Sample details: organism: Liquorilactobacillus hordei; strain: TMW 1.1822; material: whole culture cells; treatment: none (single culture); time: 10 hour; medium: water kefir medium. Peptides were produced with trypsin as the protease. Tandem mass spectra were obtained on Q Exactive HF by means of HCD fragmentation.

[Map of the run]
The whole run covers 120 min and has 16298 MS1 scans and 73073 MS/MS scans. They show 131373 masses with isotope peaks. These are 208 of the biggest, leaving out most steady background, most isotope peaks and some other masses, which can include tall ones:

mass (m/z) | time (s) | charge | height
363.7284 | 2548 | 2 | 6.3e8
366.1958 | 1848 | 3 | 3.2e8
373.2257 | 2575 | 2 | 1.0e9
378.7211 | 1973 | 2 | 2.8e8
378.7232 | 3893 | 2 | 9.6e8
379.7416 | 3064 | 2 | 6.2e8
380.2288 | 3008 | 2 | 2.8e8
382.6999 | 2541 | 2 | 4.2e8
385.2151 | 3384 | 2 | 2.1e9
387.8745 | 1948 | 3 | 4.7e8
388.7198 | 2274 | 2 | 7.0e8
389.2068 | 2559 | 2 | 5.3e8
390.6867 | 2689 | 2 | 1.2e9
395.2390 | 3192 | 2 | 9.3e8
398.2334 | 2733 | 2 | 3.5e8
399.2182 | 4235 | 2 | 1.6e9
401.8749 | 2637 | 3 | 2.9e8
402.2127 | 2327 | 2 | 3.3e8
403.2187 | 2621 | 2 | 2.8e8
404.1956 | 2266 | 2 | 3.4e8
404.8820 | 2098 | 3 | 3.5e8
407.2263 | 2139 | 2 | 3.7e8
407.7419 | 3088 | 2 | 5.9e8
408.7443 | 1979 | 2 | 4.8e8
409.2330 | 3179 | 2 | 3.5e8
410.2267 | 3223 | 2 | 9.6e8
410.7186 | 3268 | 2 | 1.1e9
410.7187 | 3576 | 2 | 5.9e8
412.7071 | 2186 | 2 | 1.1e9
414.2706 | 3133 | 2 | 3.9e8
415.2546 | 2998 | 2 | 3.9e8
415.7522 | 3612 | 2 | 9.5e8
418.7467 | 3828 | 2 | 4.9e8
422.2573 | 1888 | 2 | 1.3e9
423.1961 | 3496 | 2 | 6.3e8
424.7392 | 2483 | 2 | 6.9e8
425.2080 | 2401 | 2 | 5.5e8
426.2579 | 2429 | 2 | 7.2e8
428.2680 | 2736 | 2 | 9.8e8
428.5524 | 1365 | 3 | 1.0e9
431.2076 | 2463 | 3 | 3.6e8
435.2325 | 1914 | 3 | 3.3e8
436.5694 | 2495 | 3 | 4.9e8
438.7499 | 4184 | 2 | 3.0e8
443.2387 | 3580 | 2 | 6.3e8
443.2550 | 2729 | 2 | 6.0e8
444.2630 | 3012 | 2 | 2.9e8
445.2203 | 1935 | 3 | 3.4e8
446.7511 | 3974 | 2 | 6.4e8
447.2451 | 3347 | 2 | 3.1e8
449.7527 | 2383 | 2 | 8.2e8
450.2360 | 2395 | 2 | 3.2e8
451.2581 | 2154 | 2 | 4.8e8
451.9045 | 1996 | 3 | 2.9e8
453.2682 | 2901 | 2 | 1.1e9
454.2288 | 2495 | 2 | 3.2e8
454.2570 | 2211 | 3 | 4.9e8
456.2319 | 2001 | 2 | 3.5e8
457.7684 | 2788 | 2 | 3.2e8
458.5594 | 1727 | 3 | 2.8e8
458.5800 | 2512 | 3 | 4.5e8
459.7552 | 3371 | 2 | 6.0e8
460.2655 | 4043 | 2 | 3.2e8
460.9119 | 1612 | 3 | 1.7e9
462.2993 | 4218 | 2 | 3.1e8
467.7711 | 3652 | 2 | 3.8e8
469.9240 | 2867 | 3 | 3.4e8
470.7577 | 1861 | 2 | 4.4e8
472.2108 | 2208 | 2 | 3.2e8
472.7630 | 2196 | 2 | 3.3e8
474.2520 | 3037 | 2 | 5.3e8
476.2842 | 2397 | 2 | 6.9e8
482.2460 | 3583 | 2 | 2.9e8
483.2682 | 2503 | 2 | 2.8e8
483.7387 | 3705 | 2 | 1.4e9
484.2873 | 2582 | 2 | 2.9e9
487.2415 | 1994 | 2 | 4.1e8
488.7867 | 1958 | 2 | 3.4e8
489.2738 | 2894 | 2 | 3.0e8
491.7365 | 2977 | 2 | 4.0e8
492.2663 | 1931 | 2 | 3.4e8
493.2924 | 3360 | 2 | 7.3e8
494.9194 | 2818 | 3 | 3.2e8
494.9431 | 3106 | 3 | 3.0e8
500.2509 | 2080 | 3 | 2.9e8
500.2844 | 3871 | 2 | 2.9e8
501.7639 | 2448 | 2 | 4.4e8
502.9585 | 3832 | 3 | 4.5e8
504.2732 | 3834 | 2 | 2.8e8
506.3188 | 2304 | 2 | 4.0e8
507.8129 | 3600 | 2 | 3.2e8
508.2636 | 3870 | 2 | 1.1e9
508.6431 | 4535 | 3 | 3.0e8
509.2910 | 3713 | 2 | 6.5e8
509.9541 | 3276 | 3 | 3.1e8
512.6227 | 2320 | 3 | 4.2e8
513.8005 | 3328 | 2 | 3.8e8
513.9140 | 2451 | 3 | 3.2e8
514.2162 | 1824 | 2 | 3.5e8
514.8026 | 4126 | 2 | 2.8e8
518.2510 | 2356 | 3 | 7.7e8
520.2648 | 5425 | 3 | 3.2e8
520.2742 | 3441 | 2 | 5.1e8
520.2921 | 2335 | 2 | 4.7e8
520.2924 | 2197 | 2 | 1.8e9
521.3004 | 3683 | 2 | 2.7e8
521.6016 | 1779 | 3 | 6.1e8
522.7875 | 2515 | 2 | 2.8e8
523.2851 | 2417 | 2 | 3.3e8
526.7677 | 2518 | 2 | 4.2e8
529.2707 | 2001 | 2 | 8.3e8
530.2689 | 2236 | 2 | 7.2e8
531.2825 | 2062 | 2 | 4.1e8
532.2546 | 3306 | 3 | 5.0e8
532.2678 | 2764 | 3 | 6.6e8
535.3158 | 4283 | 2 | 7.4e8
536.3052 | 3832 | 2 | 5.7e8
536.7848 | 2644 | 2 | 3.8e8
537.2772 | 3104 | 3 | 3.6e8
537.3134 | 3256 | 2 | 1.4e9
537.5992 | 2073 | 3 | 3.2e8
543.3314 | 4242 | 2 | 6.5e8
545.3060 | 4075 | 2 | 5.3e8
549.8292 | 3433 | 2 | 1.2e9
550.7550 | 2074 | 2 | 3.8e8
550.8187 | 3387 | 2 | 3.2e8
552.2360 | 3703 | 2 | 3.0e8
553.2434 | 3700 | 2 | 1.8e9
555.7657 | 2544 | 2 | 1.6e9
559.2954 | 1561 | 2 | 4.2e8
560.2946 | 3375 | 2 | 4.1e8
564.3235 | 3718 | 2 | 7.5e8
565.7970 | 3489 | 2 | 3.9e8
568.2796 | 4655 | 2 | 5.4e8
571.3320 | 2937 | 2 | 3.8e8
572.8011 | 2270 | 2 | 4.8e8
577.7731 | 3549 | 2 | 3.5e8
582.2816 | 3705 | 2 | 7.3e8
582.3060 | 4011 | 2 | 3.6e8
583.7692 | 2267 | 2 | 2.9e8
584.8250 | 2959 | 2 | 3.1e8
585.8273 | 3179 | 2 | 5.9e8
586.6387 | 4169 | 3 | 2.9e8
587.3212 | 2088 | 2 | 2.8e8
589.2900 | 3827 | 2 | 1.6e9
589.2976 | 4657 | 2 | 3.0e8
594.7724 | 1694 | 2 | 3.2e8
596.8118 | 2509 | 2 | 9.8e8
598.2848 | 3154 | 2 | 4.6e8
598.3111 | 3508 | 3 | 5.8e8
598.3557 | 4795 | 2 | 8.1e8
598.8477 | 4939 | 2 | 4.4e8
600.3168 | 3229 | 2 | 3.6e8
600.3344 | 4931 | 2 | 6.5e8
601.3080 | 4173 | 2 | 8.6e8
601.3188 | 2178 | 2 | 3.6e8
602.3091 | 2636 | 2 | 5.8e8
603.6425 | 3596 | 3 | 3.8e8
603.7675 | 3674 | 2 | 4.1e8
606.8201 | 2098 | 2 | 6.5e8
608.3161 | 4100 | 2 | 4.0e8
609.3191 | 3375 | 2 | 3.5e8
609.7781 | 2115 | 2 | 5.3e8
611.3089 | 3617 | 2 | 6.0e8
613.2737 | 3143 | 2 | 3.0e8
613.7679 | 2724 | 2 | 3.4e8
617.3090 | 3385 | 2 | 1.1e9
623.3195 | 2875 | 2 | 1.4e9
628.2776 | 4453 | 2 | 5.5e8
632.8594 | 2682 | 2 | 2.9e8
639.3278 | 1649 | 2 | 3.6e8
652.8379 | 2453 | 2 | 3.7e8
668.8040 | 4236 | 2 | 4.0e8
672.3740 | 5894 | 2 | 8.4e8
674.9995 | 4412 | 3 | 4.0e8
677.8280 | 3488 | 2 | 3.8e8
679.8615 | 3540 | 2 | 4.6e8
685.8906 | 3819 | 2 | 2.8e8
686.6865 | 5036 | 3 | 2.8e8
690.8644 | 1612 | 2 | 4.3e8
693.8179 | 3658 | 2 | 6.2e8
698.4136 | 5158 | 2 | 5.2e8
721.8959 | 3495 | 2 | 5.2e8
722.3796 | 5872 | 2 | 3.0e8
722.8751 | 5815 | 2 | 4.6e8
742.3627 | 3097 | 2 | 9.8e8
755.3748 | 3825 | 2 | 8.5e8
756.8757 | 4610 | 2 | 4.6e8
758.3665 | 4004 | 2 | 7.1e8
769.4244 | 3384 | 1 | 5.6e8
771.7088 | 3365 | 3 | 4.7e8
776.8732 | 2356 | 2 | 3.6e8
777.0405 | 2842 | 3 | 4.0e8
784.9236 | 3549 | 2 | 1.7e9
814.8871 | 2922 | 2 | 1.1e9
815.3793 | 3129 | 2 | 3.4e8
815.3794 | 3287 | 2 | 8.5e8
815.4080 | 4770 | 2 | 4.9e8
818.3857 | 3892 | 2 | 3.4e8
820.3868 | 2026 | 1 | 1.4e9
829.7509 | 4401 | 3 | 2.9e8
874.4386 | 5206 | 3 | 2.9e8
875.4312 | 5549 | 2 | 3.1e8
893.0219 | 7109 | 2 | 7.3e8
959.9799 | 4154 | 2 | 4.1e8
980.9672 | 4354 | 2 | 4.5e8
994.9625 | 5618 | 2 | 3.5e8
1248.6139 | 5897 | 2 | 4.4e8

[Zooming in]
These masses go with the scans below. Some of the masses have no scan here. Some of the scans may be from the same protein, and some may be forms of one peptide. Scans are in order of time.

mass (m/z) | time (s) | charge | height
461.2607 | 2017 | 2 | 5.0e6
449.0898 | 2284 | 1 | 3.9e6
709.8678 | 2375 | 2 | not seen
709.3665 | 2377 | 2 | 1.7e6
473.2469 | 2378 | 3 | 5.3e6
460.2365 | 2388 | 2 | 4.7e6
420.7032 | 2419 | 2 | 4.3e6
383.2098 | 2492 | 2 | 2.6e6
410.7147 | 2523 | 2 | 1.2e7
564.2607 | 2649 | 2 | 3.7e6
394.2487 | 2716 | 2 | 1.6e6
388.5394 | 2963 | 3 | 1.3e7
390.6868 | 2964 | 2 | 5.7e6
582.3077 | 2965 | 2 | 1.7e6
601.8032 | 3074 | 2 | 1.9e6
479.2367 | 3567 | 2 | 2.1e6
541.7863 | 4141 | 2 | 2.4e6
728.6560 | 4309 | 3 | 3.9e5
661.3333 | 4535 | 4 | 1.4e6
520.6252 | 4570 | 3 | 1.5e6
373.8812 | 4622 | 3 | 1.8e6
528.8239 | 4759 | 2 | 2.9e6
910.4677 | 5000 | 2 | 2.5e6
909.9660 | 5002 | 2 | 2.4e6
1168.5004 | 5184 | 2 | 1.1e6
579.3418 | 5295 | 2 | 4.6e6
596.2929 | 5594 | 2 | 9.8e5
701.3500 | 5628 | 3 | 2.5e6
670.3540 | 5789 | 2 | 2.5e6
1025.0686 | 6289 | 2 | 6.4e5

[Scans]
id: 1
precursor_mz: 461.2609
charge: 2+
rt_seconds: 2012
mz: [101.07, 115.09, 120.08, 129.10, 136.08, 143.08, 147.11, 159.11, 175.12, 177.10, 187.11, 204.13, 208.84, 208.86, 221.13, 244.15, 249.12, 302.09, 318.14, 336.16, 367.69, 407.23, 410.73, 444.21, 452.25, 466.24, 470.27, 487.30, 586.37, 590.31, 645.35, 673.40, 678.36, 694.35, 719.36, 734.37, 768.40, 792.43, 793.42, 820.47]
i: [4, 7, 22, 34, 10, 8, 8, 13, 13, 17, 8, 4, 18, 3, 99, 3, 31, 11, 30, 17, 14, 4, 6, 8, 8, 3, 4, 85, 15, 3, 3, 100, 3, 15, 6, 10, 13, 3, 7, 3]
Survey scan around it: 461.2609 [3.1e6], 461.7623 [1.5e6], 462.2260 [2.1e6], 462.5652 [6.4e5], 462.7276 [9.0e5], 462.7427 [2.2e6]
Likeliest peptide: TFSVPSKR
Conf.: 99%
Other possibilities: nothing close
Protein: Uncharacterized protein (BSQ49_08035, A0A3Q8C9Y1, Liquorilactobacillus hordei)
Ions assigned: 175.12 -> y(1)+ | 487.30 -> y(4)+ | 244.15 -> y(4)++ | 586.37 -> y(5)+ | 673.40 -> y(6)+ | 820.47 -> y(7)+ | 410.73 -> y(7)++ | 249.12 -> b(2)+ | 336.16 -> b(3)+ | 470.27 -> y(4)-NH3+ | 318.14 -> b(3)-H2O+ | 221.13 -> a(2)+ | 452.25 -> precursor-H2O++ | 159.11 -> internal-SV-CO | 187.11 -> internal-SV | 120.08 -> Imm-F

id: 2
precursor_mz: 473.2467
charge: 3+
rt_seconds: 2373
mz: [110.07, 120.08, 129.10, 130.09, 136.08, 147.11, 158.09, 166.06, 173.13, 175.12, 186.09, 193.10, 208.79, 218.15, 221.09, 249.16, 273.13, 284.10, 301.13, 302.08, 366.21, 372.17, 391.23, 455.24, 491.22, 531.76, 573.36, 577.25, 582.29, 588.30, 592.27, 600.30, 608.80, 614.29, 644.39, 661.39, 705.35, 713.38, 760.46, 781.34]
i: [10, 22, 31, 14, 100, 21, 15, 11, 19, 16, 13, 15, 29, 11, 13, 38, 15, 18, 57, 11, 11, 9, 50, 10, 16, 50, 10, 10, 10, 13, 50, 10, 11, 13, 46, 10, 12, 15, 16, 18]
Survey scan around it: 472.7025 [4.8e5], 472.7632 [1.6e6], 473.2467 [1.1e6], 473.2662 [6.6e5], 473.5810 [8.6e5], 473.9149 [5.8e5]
Likeliest peptide: SKDAPTLITNSDR
Conf.: 90%
Other possibilities: nothing close
Protein: ATP-dependent DNA helicase (BSQ49_02310, A0A3S6QMU6, Liquorilactobacillus hordei)
Ions assigned: 175.12 -> y(1)+ | 491.22 -> y(4)+ | 592.27 -> y(5)+ | 705.35 -> y(6)+ | 600.30 -> b(6)+ | 713.38 -> b(7)+ | 158.09 -> y(1)-NH3+ | 582.29 -> b(6)-H2O+

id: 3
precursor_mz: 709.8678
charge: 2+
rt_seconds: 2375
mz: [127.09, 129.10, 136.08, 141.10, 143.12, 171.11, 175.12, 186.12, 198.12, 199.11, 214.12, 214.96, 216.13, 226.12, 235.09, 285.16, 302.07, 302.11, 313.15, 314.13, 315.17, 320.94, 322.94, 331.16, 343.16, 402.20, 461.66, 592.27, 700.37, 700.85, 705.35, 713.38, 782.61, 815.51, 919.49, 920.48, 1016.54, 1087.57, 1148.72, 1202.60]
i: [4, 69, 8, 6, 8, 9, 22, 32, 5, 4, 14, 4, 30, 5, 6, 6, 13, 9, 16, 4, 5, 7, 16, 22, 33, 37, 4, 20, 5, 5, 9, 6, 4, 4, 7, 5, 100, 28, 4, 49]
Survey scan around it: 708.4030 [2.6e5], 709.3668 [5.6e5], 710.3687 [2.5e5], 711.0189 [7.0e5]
Likeliest peptide: SKDAPTLITNSDR at M+1
Conf.: 99%
Other possibilities: nothing close
Protein: ATP-dependent DNA helicase (BSQ49_02310, A0A3S6QMU6, Liquorilactobacillus hordei)
Ions assigned: 175.12 -> y(1)+ | 592.27 -> y(5)+ | 705.35 -> y(6)+ | 919.49 -> y(8)+ | 1016.54 -> y(9)+ | 1087.57 -> y(10)+ | 1202.60 -> y(11)+ | 216.13 -> b(2)+ | 331.16 -> b(3)+ | 402.20 -> b(4)+ | 713.38 -> b(7)+ | 198.12 -> b(2)-H2O+ | 199.11 -> b(2)-NH3+ | 313.15 -> b(3)-H2O+ | 314.13 -> b(3)-NH3+ | 700.37 -> precursor-H2O++ | 700.85 -> precursor-NH3++ | 315.17 -> internal-KDA

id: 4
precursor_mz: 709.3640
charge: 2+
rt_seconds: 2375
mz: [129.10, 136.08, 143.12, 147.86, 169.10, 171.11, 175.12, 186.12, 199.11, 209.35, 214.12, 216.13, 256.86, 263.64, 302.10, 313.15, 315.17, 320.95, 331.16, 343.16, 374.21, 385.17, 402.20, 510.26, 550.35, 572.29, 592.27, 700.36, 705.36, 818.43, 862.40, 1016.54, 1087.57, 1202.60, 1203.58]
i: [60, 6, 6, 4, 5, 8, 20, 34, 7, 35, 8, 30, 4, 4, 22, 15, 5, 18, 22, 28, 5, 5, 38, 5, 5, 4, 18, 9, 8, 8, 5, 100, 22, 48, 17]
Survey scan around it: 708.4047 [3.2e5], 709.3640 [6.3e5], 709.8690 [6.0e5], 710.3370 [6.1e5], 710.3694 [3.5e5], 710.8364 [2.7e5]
The same neutral mass as scan 2, in a different charge state and at about the same time. The peaks in common include that scan's y(1)+, y(5)+ and y(6)+.
Likeliest peptide: SKDAPTLITNSDR
Conf.: 99%
Other possibilities: nothing close
Protein: ATP-dependent DNA helicase (BSQ49_02310, A0A3S6QMU6, Liquorilactobacillus hordei)
Ions assigned: 175.12 -> y(1)+ | 592.27 -> y(5)+ | 705.36 -> y(6)+ | 818.43 -> y(7)+ | 1016.54 -> y(9)+ | 1087.57 -> y(10)+ | 1202.60 -> y(11)+ | 216.13 -> b(2)+ | 331.16 -> b(3)+ | 402.20 -> b(4)+ | 199.11 -> b(2)-NH3+ | 313.15 -> b(3)-H2O+ | 385.17 -> b(4)-NH3+ | 700.36 -> precursor-H2O++ | 169.10 -> internal-AP | 315.17 -> internal-KDA

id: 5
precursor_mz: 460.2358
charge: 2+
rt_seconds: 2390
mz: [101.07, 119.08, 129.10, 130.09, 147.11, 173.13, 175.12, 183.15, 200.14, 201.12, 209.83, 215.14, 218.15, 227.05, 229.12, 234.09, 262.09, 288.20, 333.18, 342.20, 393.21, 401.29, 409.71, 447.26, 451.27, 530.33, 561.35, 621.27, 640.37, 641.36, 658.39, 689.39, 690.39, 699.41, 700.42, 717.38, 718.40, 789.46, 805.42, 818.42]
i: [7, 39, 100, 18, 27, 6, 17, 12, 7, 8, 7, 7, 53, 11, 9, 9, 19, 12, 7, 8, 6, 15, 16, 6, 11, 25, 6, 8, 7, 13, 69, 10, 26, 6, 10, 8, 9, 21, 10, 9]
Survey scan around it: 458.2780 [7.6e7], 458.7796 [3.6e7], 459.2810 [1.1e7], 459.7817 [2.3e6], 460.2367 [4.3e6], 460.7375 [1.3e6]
Likeliest peptide: TC(cam)QELLR
Conf.: 99%
Other possibilities: nothing close
Protein: ATP-dependent DNA helicase (BSQ49_02310, A0A3S6QMU6, Liquorilactobacillus hordei)
Ions assigned: 175.12 -> y(1)+ | 288.20 -> y(2)+ | 401.29 -> y(3)+ | 530.33 -> y(4)+ | 658.39 -> y(5)+ | 818.42 -> y(6)+ | 409.71 -> y(6)++ | 262.09 -> b(2)+ | 640.37 -> y(5)-H2O+ | 641.36 -> y(5)-NH3+ | 234.09 -> a(2)+ | 101.07 -> Imm-Q

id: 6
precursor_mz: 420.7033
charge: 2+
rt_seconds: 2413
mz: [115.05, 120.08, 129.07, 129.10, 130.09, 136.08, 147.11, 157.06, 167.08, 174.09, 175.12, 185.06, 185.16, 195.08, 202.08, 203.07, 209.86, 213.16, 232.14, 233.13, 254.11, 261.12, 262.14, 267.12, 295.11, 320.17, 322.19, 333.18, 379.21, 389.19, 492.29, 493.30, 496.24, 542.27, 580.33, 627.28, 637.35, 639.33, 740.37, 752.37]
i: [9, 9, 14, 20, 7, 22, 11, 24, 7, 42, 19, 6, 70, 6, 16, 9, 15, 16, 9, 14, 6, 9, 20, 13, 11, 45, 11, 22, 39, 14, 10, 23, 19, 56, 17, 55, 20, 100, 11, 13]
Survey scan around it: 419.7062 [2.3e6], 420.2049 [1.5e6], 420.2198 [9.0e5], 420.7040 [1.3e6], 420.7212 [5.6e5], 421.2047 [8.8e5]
Likeliest peptide: NSPYFGR
Conf.: 99%
Other possibilities: nothing close
Protein: ATP-dependent DNA helicase (BSQ49_02310, A0A3S6QMU6, Liquorilactobacillus hordei)
Ions assigned: 175.12 -> y(1)+ | 232.14 -> y(2)+ | 379.21 -> y(3)+ | 542.27 -> y(4)+ | 639.33 -> y(5)+ | 320.17 -> y(5)++ | 202.08 -> b(2)+ | 185.06 -> b(2)-NH3+ | 174.09 -> a(2)+ | 233.13 -> internal-PY-CO | 261.12 -> internal-PY | 120.08 -> Imm-F | 136.08 -> Imm-Y

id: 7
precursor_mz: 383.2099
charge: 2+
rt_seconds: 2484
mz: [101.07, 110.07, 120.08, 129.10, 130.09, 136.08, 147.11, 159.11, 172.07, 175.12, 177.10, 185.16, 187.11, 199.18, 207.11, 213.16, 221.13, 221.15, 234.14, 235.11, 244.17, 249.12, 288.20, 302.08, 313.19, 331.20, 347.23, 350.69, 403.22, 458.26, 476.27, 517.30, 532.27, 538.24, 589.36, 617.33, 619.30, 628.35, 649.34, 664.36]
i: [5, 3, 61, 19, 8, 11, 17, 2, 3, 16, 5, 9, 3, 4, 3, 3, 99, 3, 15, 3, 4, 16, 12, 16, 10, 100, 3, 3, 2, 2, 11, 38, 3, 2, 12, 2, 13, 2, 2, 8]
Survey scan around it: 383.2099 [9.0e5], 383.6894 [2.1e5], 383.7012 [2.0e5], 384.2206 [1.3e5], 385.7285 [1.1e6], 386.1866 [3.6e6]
Relative to scan 1, this peptide measures about 156.10 Da lighter. The peaks in common include that scan's b(2)+. Moved by the same mass: scan 1's y(4)+ to 331.20 (y(3)+ here), y(6)+ to 517.30 (y(5)+ here), y(7)+ to 664.36 (y(6)+ here).
Likeliest peptide: TFSVPSK
Conf.: 99%
Other possibilities: nothing close
Protein: Uncharacterized protein (BSQ49_08035, A0A3Q8C9Y1, Liquorilactobacillus hordei)
Ions assigned: 147.11 -> y(1)+ | 234.14 -> y(2)+ | 331.20 -> y(3)+ | 517.30 -> y(5)+ | 664.36 -> y(6)+ | 249.12 -> b(2)+ | 532.27 -> b(5)+ | 619.30 -> b(6)+ | 129.10 -> y(1)-H2O+ | 130.09 -> y(1)-NH3+ | 313.19 -> y(3)-H2O+ | 221.13 -> a(2)+ | 159.11 -> internal-SV-CO | 187.11 -> internal-SV | 207.11 -> internal-FS-CO | 235.11 -> internal-FS | 120.08 -> Imm-F

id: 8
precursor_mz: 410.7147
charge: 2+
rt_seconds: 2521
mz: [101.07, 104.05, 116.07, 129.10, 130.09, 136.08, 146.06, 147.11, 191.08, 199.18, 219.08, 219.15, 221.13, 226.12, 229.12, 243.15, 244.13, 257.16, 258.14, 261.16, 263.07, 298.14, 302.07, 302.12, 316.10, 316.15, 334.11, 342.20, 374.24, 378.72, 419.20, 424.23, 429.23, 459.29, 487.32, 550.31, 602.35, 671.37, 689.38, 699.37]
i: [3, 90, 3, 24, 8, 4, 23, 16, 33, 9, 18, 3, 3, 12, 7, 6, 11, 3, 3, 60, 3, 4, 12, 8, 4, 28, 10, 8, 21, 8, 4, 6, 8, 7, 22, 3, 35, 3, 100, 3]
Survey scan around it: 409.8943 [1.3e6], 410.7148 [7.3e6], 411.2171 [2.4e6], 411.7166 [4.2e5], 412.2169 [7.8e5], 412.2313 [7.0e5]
Likeliest peptide: MSDLINK
Conf.: 99%
Other possibilities: nothing close
Protein: PF03932 family protein CutC (cutC, A0A3S6QS04, Liquorilactobacillus hordei)
Ions assigned: 147.11 -> y(1)+ | 261.16 -> y(2)+ | 374.24 -> y(3)+ | 487.32 -> y(4)+ | 602.35 -> y(5)+ | 689.38 -> y(6)+ | 219.08 -> b(2)+ | 334.11 -> b(3)+ | 129.10 -> y(1)-H2O+ | 130.09 -> y(1)-NH3+ | 243.15 -> y(2)-H2O+ | 244.13 -> y(2)-NH3+ | 671.37 -> y(6)-H2O+ | 316.10 -> b(3)-H2O+ | 191.08 -> a(2)+ | 229.12 -> internal-DL | 298.14 -> internal-SDL-H2O | 316.15 -> internal-SDL | 429.23 -> internal-SDLI | 104.05 -> Imm-M

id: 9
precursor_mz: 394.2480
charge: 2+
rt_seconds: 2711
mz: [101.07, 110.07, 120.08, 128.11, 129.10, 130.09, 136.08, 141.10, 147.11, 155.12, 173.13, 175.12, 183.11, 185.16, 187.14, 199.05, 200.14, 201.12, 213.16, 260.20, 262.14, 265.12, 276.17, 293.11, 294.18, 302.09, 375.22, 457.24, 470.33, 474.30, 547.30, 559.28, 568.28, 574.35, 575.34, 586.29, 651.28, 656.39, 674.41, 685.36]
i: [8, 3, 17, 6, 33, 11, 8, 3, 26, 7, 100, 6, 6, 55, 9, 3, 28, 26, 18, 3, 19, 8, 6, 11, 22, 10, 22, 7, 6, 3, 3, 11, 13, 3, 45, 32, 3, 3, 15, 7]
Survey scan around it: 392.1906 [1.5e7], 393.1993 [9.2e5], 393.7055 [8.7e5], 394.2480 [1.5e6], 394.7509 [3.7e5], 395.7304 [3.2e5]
Likeliest peptide: IVTVIDK
Conf.: 75%
Other possibilities: LVVTLDK (20%)
Protein: PF03932 family protein CutC (cutC, A0A3S6QS04, Liquorilactobacillus hordei), if the peptide is right
Ions assigned for the leading candidate: 147.11 -> y(1)+ | 262.14 -> y(2)+ | 375.22 -> y(3)+ | 474.30 -> y(4)+ | 575.34 -> y(5)+ | 674.41 -> y(6)+ | 213.16 -> b(2)+ | 129.10 -> y(1)-H2O+ | 130.09 -> y(1)-NH3+ | 656.39 -> y(6)-H2O+ | 185.16 -> a(2)+

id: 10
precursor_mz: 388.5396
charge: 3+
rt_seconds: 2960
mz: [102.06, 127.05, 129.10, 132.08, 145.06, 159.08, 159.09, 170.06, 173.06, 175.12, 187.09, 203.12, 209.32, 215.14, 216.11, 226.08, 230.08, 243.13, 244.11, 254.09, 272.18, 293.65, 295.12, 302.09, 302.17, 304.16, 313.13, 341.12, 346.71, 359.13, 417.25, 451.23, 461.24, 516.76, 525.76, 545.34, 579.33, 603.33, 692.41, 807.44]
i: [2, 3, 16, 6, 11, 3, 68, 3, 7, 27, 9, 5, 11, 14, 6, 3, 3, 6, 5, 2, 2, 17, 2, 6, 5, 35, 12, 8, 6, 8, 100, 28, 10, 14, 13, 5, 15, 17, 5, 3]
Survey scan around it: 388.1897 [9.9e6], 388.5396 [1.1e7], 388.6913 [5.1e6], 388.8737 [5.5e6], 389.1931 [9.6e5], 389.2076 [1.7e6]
Likeliest peptide: LENDLKFER
Conf.: 99%
Other possibilities: nothing close
Protein: Uncharacterized protein (BSQ49_08035, A0A3Q8C9Y1, Liquorilactobacillus hordei)
Ions assigned: 175.12 -> y(1)+ | 304.16 -> y(2)+ | 451.23 -> y(3)+ | 579.33 -> y(4)+ | 692.41 -> y(5)+ | 346.71 -> y(5)++ | 807.44 -> y(6)+ | 461.24 -> y(7)++ | 525.76 -> y(8)++ | 243.13 -> b(2)+ | 516.76 -> y(8)-H2O++ | 215.14 -> a(2)+ | 102.06 -> Imm-E

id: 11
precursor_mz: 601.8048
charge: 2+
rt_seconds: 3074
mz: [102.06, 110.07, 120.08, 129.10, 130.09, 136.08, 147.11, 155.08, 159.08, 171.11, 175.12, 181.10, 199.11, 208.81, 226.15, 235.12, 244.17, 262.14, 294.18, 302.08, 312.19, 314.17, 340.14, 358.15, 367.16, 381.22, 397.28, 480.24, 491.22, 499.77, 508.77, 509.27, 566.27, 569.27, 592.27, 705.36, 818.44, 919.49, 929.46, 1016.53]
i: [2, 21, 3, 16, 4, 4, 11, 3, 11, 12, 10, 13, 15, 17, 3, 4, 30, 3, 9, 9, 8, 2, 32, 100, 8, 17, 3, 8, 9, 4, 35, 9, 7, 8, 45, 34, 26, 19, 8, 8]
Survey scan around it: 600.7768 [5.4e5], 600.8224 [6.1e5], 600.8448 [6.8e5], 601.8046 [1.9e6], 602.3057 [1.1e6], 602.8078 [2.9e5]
Against scan 4, this peptide measures about 215.12 Da lighter. The peaks in common include scan 4's y(1)+, y(5)+, y(6)+, y(7)+ and y(9)+.
Likeliest peptide: DAPTLITNSDR
Conf.: 99%
Other possibilities: nothing close
Protein: ATP-dependent DNA helicase (BSQ49_02310, A0A3S6QMU6, Liquorilactobacillus hordei)
Ions assigned: 175.12 -> y(1)+ | 491.22 -> y(4)+ | 592.27 -> y(5)+ | 705.36 -> y(6)+ | 818.44 -> y(7)+ | 919.49 -> y(8)+ | 1016.53 -> y(9)+ | 508.77 -> y(9)++ | 499.77 -> y(9)-H2O++ | 367.16 -> b(4)-H2O+ | 480.24 -> b(5)-H2O+ | 159.08 -> a(2)+ | 294.18 -> internal-PTL-H2O | 312.19 -> internal-PTL

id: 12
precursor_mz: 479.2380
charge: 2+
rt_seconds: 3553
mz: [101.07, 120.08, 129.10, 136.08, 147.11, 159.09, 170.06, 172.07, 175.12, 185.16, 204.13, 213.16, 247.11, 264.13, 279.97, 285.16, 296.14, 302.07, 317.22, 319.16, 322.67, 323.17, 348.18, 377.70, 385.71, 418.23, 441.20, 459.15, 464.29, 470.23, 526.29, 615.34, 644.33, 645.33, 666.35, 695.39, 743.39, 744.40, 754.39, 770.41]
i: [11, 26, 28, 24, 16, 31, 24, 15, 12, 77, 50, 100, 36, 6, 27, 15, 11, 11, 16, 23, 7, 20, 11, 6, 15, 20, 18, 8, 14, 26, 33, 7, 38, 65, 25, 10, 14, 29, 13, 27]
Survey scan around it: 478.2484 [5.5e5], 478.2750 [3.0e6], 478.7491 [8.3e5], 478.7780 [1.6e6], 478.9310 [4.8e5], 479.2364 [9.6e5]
Likeliest peptide: QYSDFLGK
Conf.: 90%
Other possibilities: nothing close
Protein: ATP-dependent DNA helicase (BSQ49_02310, A0A3S6QMU6, Liquorilactobacillus hordei)
Ions assigned: 147.11 -> y(1)+ | 204.13 -> y(2)+ | 317.22 -> y(3)+ | 464.29 -> y(4)+ | 666.35 -> y(6)+ | 129.10 -> y(1)-H2O+ | 101.07 -> a(1)+ | 264.13 -> a(2)+ | 470.23 -> precursor-H2O++ | 120.08 -> Imm-F | 136.08 -> Imm-Y

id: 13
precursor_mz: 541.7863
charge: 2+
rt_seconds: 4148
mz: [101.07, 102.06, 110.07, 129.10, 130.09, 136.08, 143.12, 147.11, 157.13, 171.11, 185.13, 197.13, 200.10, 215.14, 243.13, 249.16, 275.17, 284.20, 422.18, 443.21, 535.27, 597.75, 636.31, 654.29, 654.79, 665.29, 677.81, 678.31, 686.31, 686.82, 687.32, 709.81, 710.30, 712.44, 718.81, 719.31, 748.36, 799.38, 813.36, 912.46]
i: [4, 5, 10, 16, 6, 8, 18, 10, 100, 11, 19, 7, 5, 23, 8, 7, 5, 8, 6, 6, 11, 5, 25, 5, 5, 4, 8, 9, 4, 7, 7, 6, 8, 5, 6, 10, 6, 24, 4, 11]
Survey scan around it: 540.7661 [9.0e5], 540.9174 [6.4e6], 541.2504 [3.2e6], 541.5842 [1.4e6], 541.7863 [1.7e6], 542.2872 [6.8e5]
Likeliest peptide: GILYTIC(cam)SR
Conf.: 99%
Other possibilities: nothing close
Protein: ATP-dependent DNA helicase (BSQ49_02310, A0A3S6QMU6, Liquorilactobacillus hordei)
Ions assigned: 422.18 -> y(3)+ | 535.27 -> y(4)+ | 636.31 -> y(5)+ | 799.38 -> y(6)+ | 912.46 -> y(7)+ | 171.11 -> b(2)+ | 284.20 -> b(3)+ | 143.12 -> a(2)+ | 136.08 -> Imm-Y

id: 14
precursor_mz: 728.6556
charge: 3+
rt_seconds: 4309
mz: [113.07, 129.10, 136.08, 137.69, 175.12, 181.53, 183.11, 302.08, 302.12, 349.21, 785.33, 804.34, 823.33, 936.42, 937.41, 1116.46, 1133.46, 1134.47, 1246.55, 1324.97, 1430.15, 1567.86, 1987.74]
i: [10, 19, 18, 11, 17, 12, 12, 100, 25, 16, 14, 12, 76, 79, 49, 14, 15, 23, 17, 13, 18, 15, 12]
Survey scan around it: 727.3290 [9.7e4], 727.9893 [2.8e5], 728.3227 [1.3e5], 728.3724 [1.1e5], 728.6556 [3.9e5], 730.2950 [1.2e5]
Likeliest peptide: EFM(ox)HEIESNILDEDDTTK at M+2
Conf.: 60%
Other possibilities: something unlisted (40%)
Protein: Uncharacterized protein (BSQ49_08035, A0A3Q8C9Y1, Liquorilactobacillus hordei), if the peptide is right
Ions assigned: 349.21 -> y(3)+ | 823.33 -> y(7)+ | 936.42 -> y(8)+ | 1133.46 -> b(9)+ | 1246.55 -> b(10)+ | 129.10 -> y(1)-H2O+ | 785.33 -> b(6)-H2O+ | 1134.47 -> b(9)+ isotope

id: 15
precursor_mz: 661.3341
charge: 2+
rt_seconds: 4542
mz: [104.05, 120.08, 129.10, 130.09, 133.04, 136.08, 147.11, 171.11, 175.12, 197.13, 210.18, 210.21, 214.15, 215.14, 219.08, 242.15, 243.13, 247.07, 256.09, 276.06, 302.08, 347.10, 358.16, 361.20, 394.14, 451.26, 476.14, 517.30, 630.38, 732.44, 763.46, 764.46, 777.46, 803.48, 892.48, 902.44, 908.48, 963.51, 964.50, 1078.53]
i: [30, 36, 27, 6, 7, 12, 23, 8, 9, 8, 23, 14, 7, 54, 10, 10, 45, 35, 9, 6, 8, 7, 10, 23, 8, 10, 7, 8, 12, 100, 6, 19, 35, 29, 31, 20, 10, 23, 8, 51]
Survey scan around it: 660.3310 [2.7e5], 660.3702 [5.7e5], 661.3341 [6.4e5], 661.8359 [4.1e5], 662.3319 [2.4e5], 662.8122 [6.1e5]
Likeliest peptide: LEDC(cam)APALYLR at M+1
Conf.: 99%
Other possibilities: nothing close
Protein: ATP-dependent DNA helicase (BSQ49_02310, A0A3S6QMU6, Liquorilactobacillus hordei)
Ions assigned: 175.12 -> y(1)+ | 451.26 -> y(3)+ | 732.44 -> y(6)+ | 803.48 -> y(7)+ | 963.51 -> y(8)+ | 1078.53 -> y(9)+ | 243.13 -> b(2)+ | 358.16 -> b(3)+ | 215.14 -> a(2)+ | 276.06 -> internal-DC(cam) | 347.10 -> internal-DC(cam)A | 476.14 -> internal-EDC(cam)A | 133.04 -> Imm-C(cam) | 136.08 -> Imm-Y

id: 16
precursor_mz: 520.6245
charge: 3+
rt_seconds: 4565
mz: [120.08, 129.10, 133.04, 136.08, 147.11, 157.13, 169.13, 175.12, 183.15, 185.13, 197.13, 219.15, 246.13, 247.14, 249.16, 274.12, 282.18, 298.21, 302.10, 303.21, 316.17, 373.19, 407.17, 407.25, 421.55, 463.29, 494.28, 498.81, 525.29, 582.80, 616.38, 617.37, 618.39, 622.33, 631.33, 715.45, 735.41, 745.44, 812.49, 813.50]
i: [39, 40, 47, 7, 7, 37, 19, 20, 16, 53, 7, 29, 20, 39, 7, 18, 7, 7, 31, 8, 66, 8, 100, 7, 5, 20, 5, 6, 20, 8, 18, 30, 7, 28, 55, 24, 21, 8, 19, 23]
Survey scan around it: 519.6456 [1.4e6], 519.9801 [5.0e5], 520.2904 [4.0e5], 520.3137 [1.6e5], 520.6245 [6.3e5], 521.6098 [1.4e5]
Likeliest peptide: ALLPDGEKIQAFTR at M+1
Conf.: 99%
Other possibilities: nothing close
Protein: ATP-dependent DNA helicase (BSQ49_02310, A0A3S6QMU6, Liquorilactobacillus hordei)
Ions assigned: 175.12 -> y(1)+ | 494.28 -> y(4)+ | 622.33 -> y(5)+ | 735.41 -> y(6)+ | 525.29 -> y(9)++ | 582.80 -> y(10)++ | 631.33 -> y(11)++ | 185.13 -> b(2)+ | 298.21 -> b(3)+ | 157.13 -> a(2)+ | 302.10 -> internal-DGE | 120.08 -> Imm-F

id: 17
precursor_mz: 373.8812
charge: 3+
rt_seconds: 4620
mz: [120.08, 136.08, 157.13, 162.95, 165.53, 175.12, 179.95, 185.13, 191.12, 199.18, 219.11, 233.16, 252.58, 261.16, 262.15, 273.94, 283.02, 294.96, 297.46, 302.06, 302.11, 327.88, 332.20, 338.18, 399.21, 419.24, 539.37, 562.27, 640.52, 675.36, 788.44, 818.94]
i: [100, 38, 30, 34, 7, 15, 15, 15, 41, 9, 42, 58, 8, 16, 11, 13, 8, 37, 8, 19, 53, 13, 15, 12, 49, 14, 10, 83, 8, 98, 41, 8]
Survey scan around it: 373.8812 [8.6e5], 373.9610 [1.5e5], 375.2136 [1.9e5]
Likeliest peptide: IAFLLYHSR
Conf.: 99%
Other possibilities: nothing close
Protein: ATP-dependent DNA helicase (BSQ49_02310, A0A3S6QMU6, Liquorilactobacillus hordei)
Ions assigned: 175.12 -> y(1)+ | 262.15 -> y(2)+ | 399.21 -> y(3)+ | 562.27 -> y(4)+ | 675.36 -> y(5)+ | 338.18 -> y(5)++ | 788.44 -> y(6)+ | 185.13 -> b(2)+ | 332.20 -> b(3)+ | 157.13 -> a(2)+ | 191.12 -> internal-AF-CO | 219.11 -> internal-AF | 233.16 -> internal-FL-CO | 261.16 -> internal-FL | 120.08 -> Imm-F | 136.08 -> Imm-Y

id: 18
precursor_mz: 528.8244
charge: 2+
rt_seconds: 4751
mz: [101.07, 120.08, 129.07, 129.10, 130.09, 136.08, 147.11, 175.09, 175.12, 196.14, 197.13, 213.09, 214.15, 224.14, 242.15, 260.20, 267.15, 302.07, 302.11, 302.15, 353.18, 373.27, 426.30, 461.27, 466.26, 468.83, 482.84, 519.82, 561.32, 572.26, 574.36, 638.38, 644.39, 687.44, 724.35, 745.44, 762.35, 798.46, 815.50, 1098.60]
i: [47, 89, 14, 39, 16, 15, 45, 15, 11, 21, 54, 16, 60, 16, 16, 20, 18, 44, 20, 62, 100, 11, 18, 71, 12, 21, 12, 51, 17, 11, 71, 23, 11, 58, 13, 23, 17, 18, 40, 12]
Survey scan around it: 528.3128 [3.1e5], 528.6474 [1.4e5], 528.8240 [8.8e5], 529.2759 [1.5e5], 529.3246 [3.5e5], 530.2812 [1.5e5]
Likeliest peptide: QIQLLSNLK
Conf.: 99%
Other possibilities: nothing close
Protein: ATP-dependent DNA helicase (BSQ49_02310, A0A3S6QMU6, Liquorilactobacillus hordei)
Ions assigned: 147.11 -> y(1)+ | 260.20 -> y(2)+ | 461.27 -> y(4)+ | 574.36 -> y(5)+ | 687.44 -> y(6)+ | 815.50 -> y(7)+ | 242.15 -> b(2)+ | 129.10 -> y(1)-H2O+ | 130.09 -> y(1)-NH3+ | 798.46 -> y(7)-NH3+ | 224.14 -> b(2)-H2O+ | 353.18 -> b(3)-NH3+ | 466.26 -> b(4)-NH3+ | 101.07 -> a(1)+ | 214.15 -> a(2)+ | 519.82 -> precursor-H2O++

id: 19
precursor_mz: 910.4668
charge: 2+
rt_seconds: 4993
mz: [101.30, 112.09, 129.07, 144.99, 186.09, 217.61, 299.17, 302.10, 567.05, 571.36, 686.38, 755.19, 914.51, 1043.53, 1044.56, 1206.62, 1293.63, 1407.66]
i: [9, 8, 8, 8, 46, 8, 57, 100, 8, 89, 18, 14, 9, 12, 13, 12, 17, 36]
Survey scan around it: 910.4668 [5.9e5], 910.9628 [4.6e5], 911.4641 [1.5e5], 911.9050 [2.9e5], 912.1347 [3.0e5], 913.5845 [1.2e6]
Likeliest peptide: GQLLNSYEEVDPSIVR at M+1
Conf.: 99%
Other possibilities: nothing close
Protein: PF03932 family protein CutC (cutC, A0A3S6QS04, Liquorilactobacillus hordei)
Ions assigned: 571.36 -> y(5)+ | 686.38 -> y(6)+ | 914.51 -> y(8)+ | 1043.53 -> y(9)+ | 1206.62 -> y(10)+ | 1293.63 -> y(11)+ | 1407.66 -> y(12)+ | 186.09 -> b(2)+ | 299.17 -> b(3)+

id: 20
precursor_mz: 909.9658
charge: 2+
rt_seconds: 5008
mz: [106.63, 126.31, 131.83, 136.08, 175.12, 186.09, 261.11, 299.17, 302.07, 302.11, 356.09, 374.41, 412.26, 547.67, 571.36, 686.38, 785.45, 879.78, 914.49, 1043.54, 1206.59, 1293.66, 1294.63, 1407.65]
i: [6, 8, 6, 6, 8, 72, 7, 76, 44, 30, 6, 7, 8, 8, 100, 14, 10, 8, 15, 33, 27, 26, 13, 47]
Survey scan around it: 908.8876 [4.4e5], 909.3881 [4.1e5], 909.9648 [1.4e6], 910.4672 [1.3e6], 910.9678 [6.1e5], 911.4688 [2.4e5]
Likeliest peptide: GQLLNSYEEVDPSIVR
Conf.: 99%
Other possibilities: nothing close
Protein: PF03932 family protein CutC (cutC, A0A3S6QS04, Liquorilactobacillus hordei)
Ions assigned: 175.12 -> y(1)+ | 571.36 -> y(5)+ | 686.38 -> y(6)+ | 785.45 -> y(7)+ | 914.49 -> y(8)+ | 1043.54 -> y(9)+ | 1206.59 -> y(10)+ | 1407.65 -> y(12)+ | 186.09 -> b(2)+ | 299.17 -> b(3)+ | 412.26 -> b(4)+ | 136.08 -> Imm-Y

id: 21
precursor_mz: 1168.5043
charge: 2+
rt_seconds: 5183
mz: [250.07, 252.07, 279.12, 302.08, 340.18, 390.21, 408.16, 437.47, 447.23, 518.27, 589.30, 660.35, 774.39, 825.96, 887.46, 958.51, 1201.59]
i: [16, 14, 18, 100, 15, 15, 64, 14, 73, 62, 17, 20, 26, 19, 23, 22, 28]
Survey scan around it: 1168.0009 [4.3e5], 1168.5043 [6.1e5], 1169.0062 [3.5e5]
Likeliest peptide: MFEVC(cam)C(cam)GSYQDALNAAAGGASR at M+1
Conf.: 99%
Other possibilities: nothing close
Protein: PF03932 family protein CutC (cutC, A0A3S6QS04, Liquorilactobacillus hordei)
Ions assigned: 390.21 -> y(4)+ | 447.23 -> y(5)+ | 518.27 -> y(6)+ | 589.30 -> y(7)+ | 660.35 -> y(8)+ | 774.39 -> y(9)+ | 887.46 -> y(10)+ | 958.51 -> y(11)+ | 1201.59 -> y(13)+ | 279.12 -> b(2)+ | 408.16 -> b(3)+

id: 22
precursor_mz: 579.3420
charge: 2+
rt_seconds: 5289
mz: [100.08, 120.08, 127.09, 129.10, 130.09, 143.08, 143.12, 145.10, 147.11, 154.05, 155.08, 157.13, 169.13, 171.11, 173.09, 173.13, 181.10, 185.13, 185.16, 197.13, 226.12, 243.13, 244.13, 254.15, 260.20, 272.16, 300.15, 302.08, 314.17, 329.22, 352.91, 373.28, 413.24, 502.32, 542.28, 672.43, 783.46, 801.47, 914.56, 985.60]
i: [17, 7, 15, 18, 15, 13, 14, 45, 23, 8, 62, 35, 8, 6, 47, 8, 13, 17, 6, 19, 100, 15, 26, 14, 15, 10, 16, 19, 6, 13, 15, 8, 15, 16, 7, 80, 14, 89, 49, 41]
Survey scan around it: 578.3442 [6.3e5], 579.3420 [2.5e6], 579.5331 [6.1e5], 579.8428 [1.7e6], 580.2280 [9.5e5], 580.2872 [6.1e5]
Likeliest peptide: ATALEGIELIK
Conf.: 99%
Other possibilities: nothing close
Protein: PF03932 family protein CutC (cutC, A0A3S6QS04, Liquorilactobacillus hordei)
Ions assigned: 147.11 -> y(1)+ | 260.20 -> y(2)+ | 373.28 -> y(3)+ | 502.32 -> y(4)+ | 672.43 -> y(6)+ | 801.47 -> y(7)+ | 914.56 -> y(8)+ | 985.60 -> y(9)+ | 173.09 -> b(2)+ | 244.13 -> b(3)+ | 129.10 -> y(1)-H2O+ | 130.09 -> y(1)-NH3+ | 783.46 -> y(7)-H2O+ | 155.08 -> b(2)-H2O+ | 226.12 -> b(3)-H2O+ | 145.10 -> a(2)+ | 143.12 -> internal-GI-CO | 157.13 -> internal-AL-CO | 171.11 -> internal-GI | 185.13 -> internal-AL | 243.13 -> internal-LE | 300.15 -> internal-LEG | 314.17 -> internal-ALE | 413.24 -> internal-LEGI

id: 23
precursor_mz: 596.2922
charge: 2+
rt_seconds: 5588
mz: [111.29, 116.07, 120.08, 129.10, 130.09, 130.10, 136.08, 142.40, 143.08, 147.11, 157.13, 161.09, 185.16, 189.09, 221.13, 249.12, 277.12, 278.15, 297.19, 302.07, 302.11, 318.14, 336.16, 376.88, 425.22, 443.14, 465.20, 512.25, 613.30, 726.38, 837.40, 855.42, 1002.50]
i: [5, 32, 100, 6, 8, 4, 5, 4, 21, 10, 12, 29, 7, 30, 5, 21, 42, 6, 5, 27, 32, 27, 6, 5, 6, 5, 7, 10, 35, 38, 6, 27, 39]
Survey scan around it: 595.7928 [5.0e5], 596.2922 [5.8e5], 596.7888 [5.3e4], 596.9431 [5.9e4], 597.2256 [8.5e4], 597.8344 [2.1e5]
Likeliest peptide: STFEITSFMK at M+1
Conf.: 99%
Other possibilities: nothing close
Protein: ATP-dependent DNA helicase (BSQ49_02310, A0A3S6QMU6, Liquorilactobacillus hordei)
Ions assigned: 147.11 -> y(1)+ | 278.15 -> y(2)+ | 425.22 -> y(3)+ | 512.25 -> y(4)+ | 613.30 -> y(5)+ | 726.38 -> y(6)+ | 855.42 -> y(7)+ | 1002.50 -> y(8)+ | 189.09 -> b(2)+ | 336.16 -> b(3)+ | 465.20 -> b(4)+ | 129.10 -> y(1)-H2O+ | 130.09 -> y(1)-NH3+ | 837.40 -> y(7)-H2O+ | 318.14 -> b(3)-H2O+ | 161.09 -> a(2)+ | 221.13 -> internal-TF-CO | 249.12 -> internal-TF | 277.12 -> internal-FE | 120.08 -> Imm-F

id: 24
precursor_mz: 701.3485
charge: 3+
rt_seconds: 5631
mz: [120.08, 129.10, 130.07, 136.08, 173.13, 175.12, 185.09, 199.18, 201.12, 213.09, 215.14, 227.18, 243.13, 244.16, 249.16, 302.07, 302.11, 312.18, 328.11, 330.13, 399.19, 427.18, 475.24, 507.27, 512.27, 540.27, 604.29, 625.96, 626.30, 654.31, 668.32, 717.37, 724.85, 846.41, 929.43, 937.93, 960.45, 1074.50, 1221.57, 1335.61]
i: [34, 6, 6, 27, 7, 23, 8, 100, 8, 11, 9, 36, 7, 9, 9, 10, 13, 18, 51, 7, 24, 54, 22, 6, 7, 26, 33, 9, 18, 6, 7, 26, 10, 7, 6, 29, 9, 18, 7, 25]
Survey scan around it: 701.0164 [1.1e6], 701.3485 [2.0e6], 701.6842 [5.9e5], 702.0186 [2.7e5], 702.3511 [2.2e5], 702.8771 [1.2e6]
Likeliest peptide: ILPDDVINFNNELEYHR at M+1
Conf.: 99%
Other possibilities: nothing close
Protein: ATP-dependent DNA helicase (BSQ49_02310, A0A3S6QMU6, Liquorilactobacillus hordei)
Ions assigned: 175.12 -> y(1)+ | 312.18 -> y(2)+ | 475.24 -> y(3)+ | 604.29 -> y(4)+ | 717.37 -> y(5)+ | 846.41 -> y(6)+ | 960.45 -> y(7)+ | 1074.50 -> y(8)+ | 1221.57 -> y(9)+ | 1335.61 -> y(10)+ | 724.85 -> y(11)++ | 937.93 -> y(15)++ | 227.18 -> b(2)+ | 929.43 -> y(15)-NH3++ | 199.18 -> a(2)+ | 185.09 -> internal-PD-CO | 213.09 -> internal-PD | 215.14 -> internal-EL-CO | 243.13 -> internal-EL | 328.11 -> internal-PDD | 330.13 -> internal-DDV | 427.18 -> internal-PDDV | 540.27 -> internal-PDDVI | 654.31 -> internal-PDDVIN | 120.08 -> Imm-F | 136.08 -> Imm-Y

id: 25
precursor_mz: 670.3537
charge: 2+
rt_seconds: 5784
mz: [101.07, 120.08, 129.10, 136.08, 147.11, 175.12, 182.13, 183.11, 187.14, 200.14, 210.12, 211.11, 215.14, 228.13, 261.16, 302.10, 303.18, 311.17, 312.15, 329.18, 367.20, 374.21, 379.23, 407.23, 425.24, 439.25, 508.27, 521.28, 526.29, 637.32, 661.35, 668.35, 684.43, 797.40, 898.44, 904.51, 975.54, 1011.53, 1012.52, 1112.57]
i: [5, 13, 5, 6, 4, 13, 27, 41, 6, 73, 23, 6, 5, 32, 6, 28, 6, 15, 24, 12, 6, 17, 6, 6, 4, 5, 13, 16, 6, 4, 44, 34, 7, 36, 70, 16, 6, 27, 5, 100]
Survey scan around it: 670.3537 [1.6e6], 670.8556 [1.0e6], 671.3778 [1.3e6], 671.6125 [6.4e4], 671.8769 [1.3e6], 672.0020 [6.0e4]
Likeliest peptide: QVTLTEFFAQR
Conf.: 99%
Other possibilities: nothing close
Protein: ATP-dependent DNA helicase (BSQ49_02310, A0A3S6QMU6, Liquorilactobacillus hordei)
Ions assigned: 175.12 -> y(1)+ | 303.18 -> y(2)+ | 374.21 -> y(3)+ | 521.28 -> y(4)+ | 668.35 -> y(5)+ | 797.40 -> y(6)+ | 898.44 -> y(7)+ | 1011.53 -> y(8)+ | 1112.57 -> y(9)+ | 228.13 -> b(2)+ | 329.18 -> b(3)+ | 210.12 -> b(2)-H2O+ | 211.11 -> b(2)-NH3+ | 311.17 -> b(3)-H2O+ | 312.15 -> b(3)-NH3+ | 526.29 -> b(5)-NH3+ | 101.07 -> a(1)+ | 200.14 -> a(2)+ | 661.35 -> precursor-H2O++ | 187.14 -> internal-TL-CO | 215.14 -> internal-TL | 120.08 -> Imm-F

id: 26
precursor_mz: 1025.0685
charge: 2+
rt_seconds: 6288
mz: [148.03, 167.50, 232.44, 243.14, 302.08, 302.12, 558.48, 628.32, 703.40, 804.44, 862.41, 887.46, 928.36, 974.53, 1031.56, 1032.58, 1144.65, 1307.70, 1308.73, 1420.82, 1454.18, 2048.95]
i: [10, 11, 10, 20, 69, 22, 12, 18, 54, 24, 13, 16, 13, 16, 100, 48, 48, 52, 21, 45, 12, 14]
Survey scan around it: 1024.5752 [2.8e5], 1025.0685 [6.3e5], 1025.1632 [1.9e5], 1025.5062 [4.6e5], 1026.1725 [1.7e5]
Likeliest peptide: IELNSALYLGGLTPSTASLK at M+1
Conf.: 90%
Other possibilities: nothing close
Protein: PF03932 family protein CutC (cutC, A0A3S6QS04, Liquorilactobacillus hordei)
Ions assigned: 703.40 -> y(7)+ | 804.44 -> y(8)+ | 974.53 -> y(10)+ | 1031.56 -> y(11)+ | 1144.65 -> y(12)+ | 1307.70 -> y(13)+ | 1420.82 -> y(14)+ | 243.14 -> b(2)+ | 628.32 -> b(6)+ | 887.46 -> b(8)-NH3+

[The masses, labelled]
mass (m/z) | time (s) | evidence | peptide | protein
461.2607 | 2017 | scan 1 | TFSVPSKR | Uncharacterized protein (A0A3Q8C9Y1)
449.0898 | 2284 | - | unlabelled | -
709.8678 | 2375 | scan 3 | SKDAPTLITNSDR at M+1 | ATP-dependent DNA helicase (A0A3S6QMU6)
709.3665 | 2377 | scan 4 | SKDAPTLITNSDR | ATP-dependent DNA helicase (A0A3S6QMU6)
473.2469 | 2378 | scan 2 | SKDAPTLITNSDR | ATP-dependent DNA helicase (A0A3S6QMU6)
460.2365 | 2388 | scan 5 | TC(cam)QELLR | ATP-dependent DNA helicase (A0A3S6QMU6)
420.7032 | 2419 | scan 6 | NSPYFGR | ATP-dependent DNA helicase (A0A3S6QMU6)
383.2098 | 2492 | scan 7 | TFSVPSK | Uncharacterized protein (A0A3Q8C9Y1)
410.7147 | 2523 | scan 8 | MSDLINK | cutC
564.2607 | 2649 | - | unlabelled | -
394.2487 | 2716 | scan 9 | IVTVIDK (uncertain) | cutC, if the peptide is right
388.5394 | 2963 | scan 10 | LENDLKFER | Uncharacterized protein (A0A3Q8C9Y1)
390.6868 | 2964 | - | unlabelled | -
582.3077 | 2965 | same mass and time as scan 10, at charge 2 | LENDLKFER | Uncharacterized protein (A0A3Q8C9Y1)
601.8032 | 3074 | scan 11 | DAPTLITNSDR | ATP-dependent DNA helicase (A0A3S6QMU6)
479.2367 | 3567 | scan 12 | QYSDFLGK | ATP-dependent DNA helicase (A0A3S6QMU6)
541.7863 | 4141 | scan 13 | GILYTIC(cam)SR | ATP-dependent DNA helicase (A0A3S6QMU6)
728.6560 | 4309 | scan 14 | EFM(ox)HEIESNILDEDDTTK at M+2 (uncertain) | Uncharacterized protein (A0A3Q8C9Y1), if the peptide is right
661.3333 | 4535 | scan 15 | LEDC(cam)APALYLR at M+1 | ATP-dependent DNA helicase (A0A3S6QMU6)
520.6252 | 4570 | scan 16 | ALLPDGEKIQAFTR at M+1 | ATP-dependent DNA helicase (A0A3S6QMU6)
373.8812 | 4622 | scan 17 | IAFLLYHSR | ATP-dependent DNA helicase (A0A3S6QMU6)
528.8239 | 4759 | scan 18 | QIQLLSNLK | ATP-dependent DNA helicase (A0A3S6QMU6)
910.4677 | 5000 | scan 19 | GQLLNSYEEVDPSIVR at M+1 | cutC
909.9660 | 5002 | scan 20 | GQLLNSYEEVDPSIVR | cutC
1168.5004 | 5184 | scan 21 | MFEVC(cam)C(cam)GSYQDALNAAAGGASR at M+1 | cutC
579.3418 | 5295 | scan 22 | ATALEGIELIK | cutC
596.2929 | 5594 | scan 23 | STFEITSFMK at M+1 | ATP-dependent DNA helicase (A0A3S6QMU6)
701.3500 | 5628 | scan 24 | ILPDDVINFNNELEYHR at M+1 | ATP-dependent DNA helicase (A0A3S6QMU6)
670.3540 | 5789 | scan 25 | QVTLTEFFAQR | ATP-dependent DNA helicase (A0A3S6QMU6)
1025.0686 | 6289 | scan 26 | IELNSALYLGGLTPSTASLK at M+1 | cutC

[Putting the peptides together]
- Scans 1, 7 and 10: 3 peptides of Uncharacterized protein (BSQ49_08035, A0A3Q8C9Y1, Liquorilactobacillus hordei). These scans cover residues 22-29 and 44-52 of its 81 residues. Scan 14 may belong here too.
- Scans 2, 3, 4, 5, 6, 11, 12, 13, 15, 16, 17, 18, 23, 24 and 25: 13 peptides of ATP-dependent DNA helicase (BSQ49_02310, A0A3S6QMU6, Liquorilactobacillus hordei). These scans cover residues 85-100, 243-251, 286-296, 465-489, 492-502, 586-609, 653-659, 663-675 and 713-721 of its 757 residues.
- Scans 8, 19, 20, 21, 22 and 26: 5 peptides of PF03932 family protein CutC (cutC, A0A3S6QS04, Liquorilactobacillus hordei). These scans cover residues 1-42, 107-113, 152-162 and 222-237 of its 247 residues. Scan 9 may belong here too.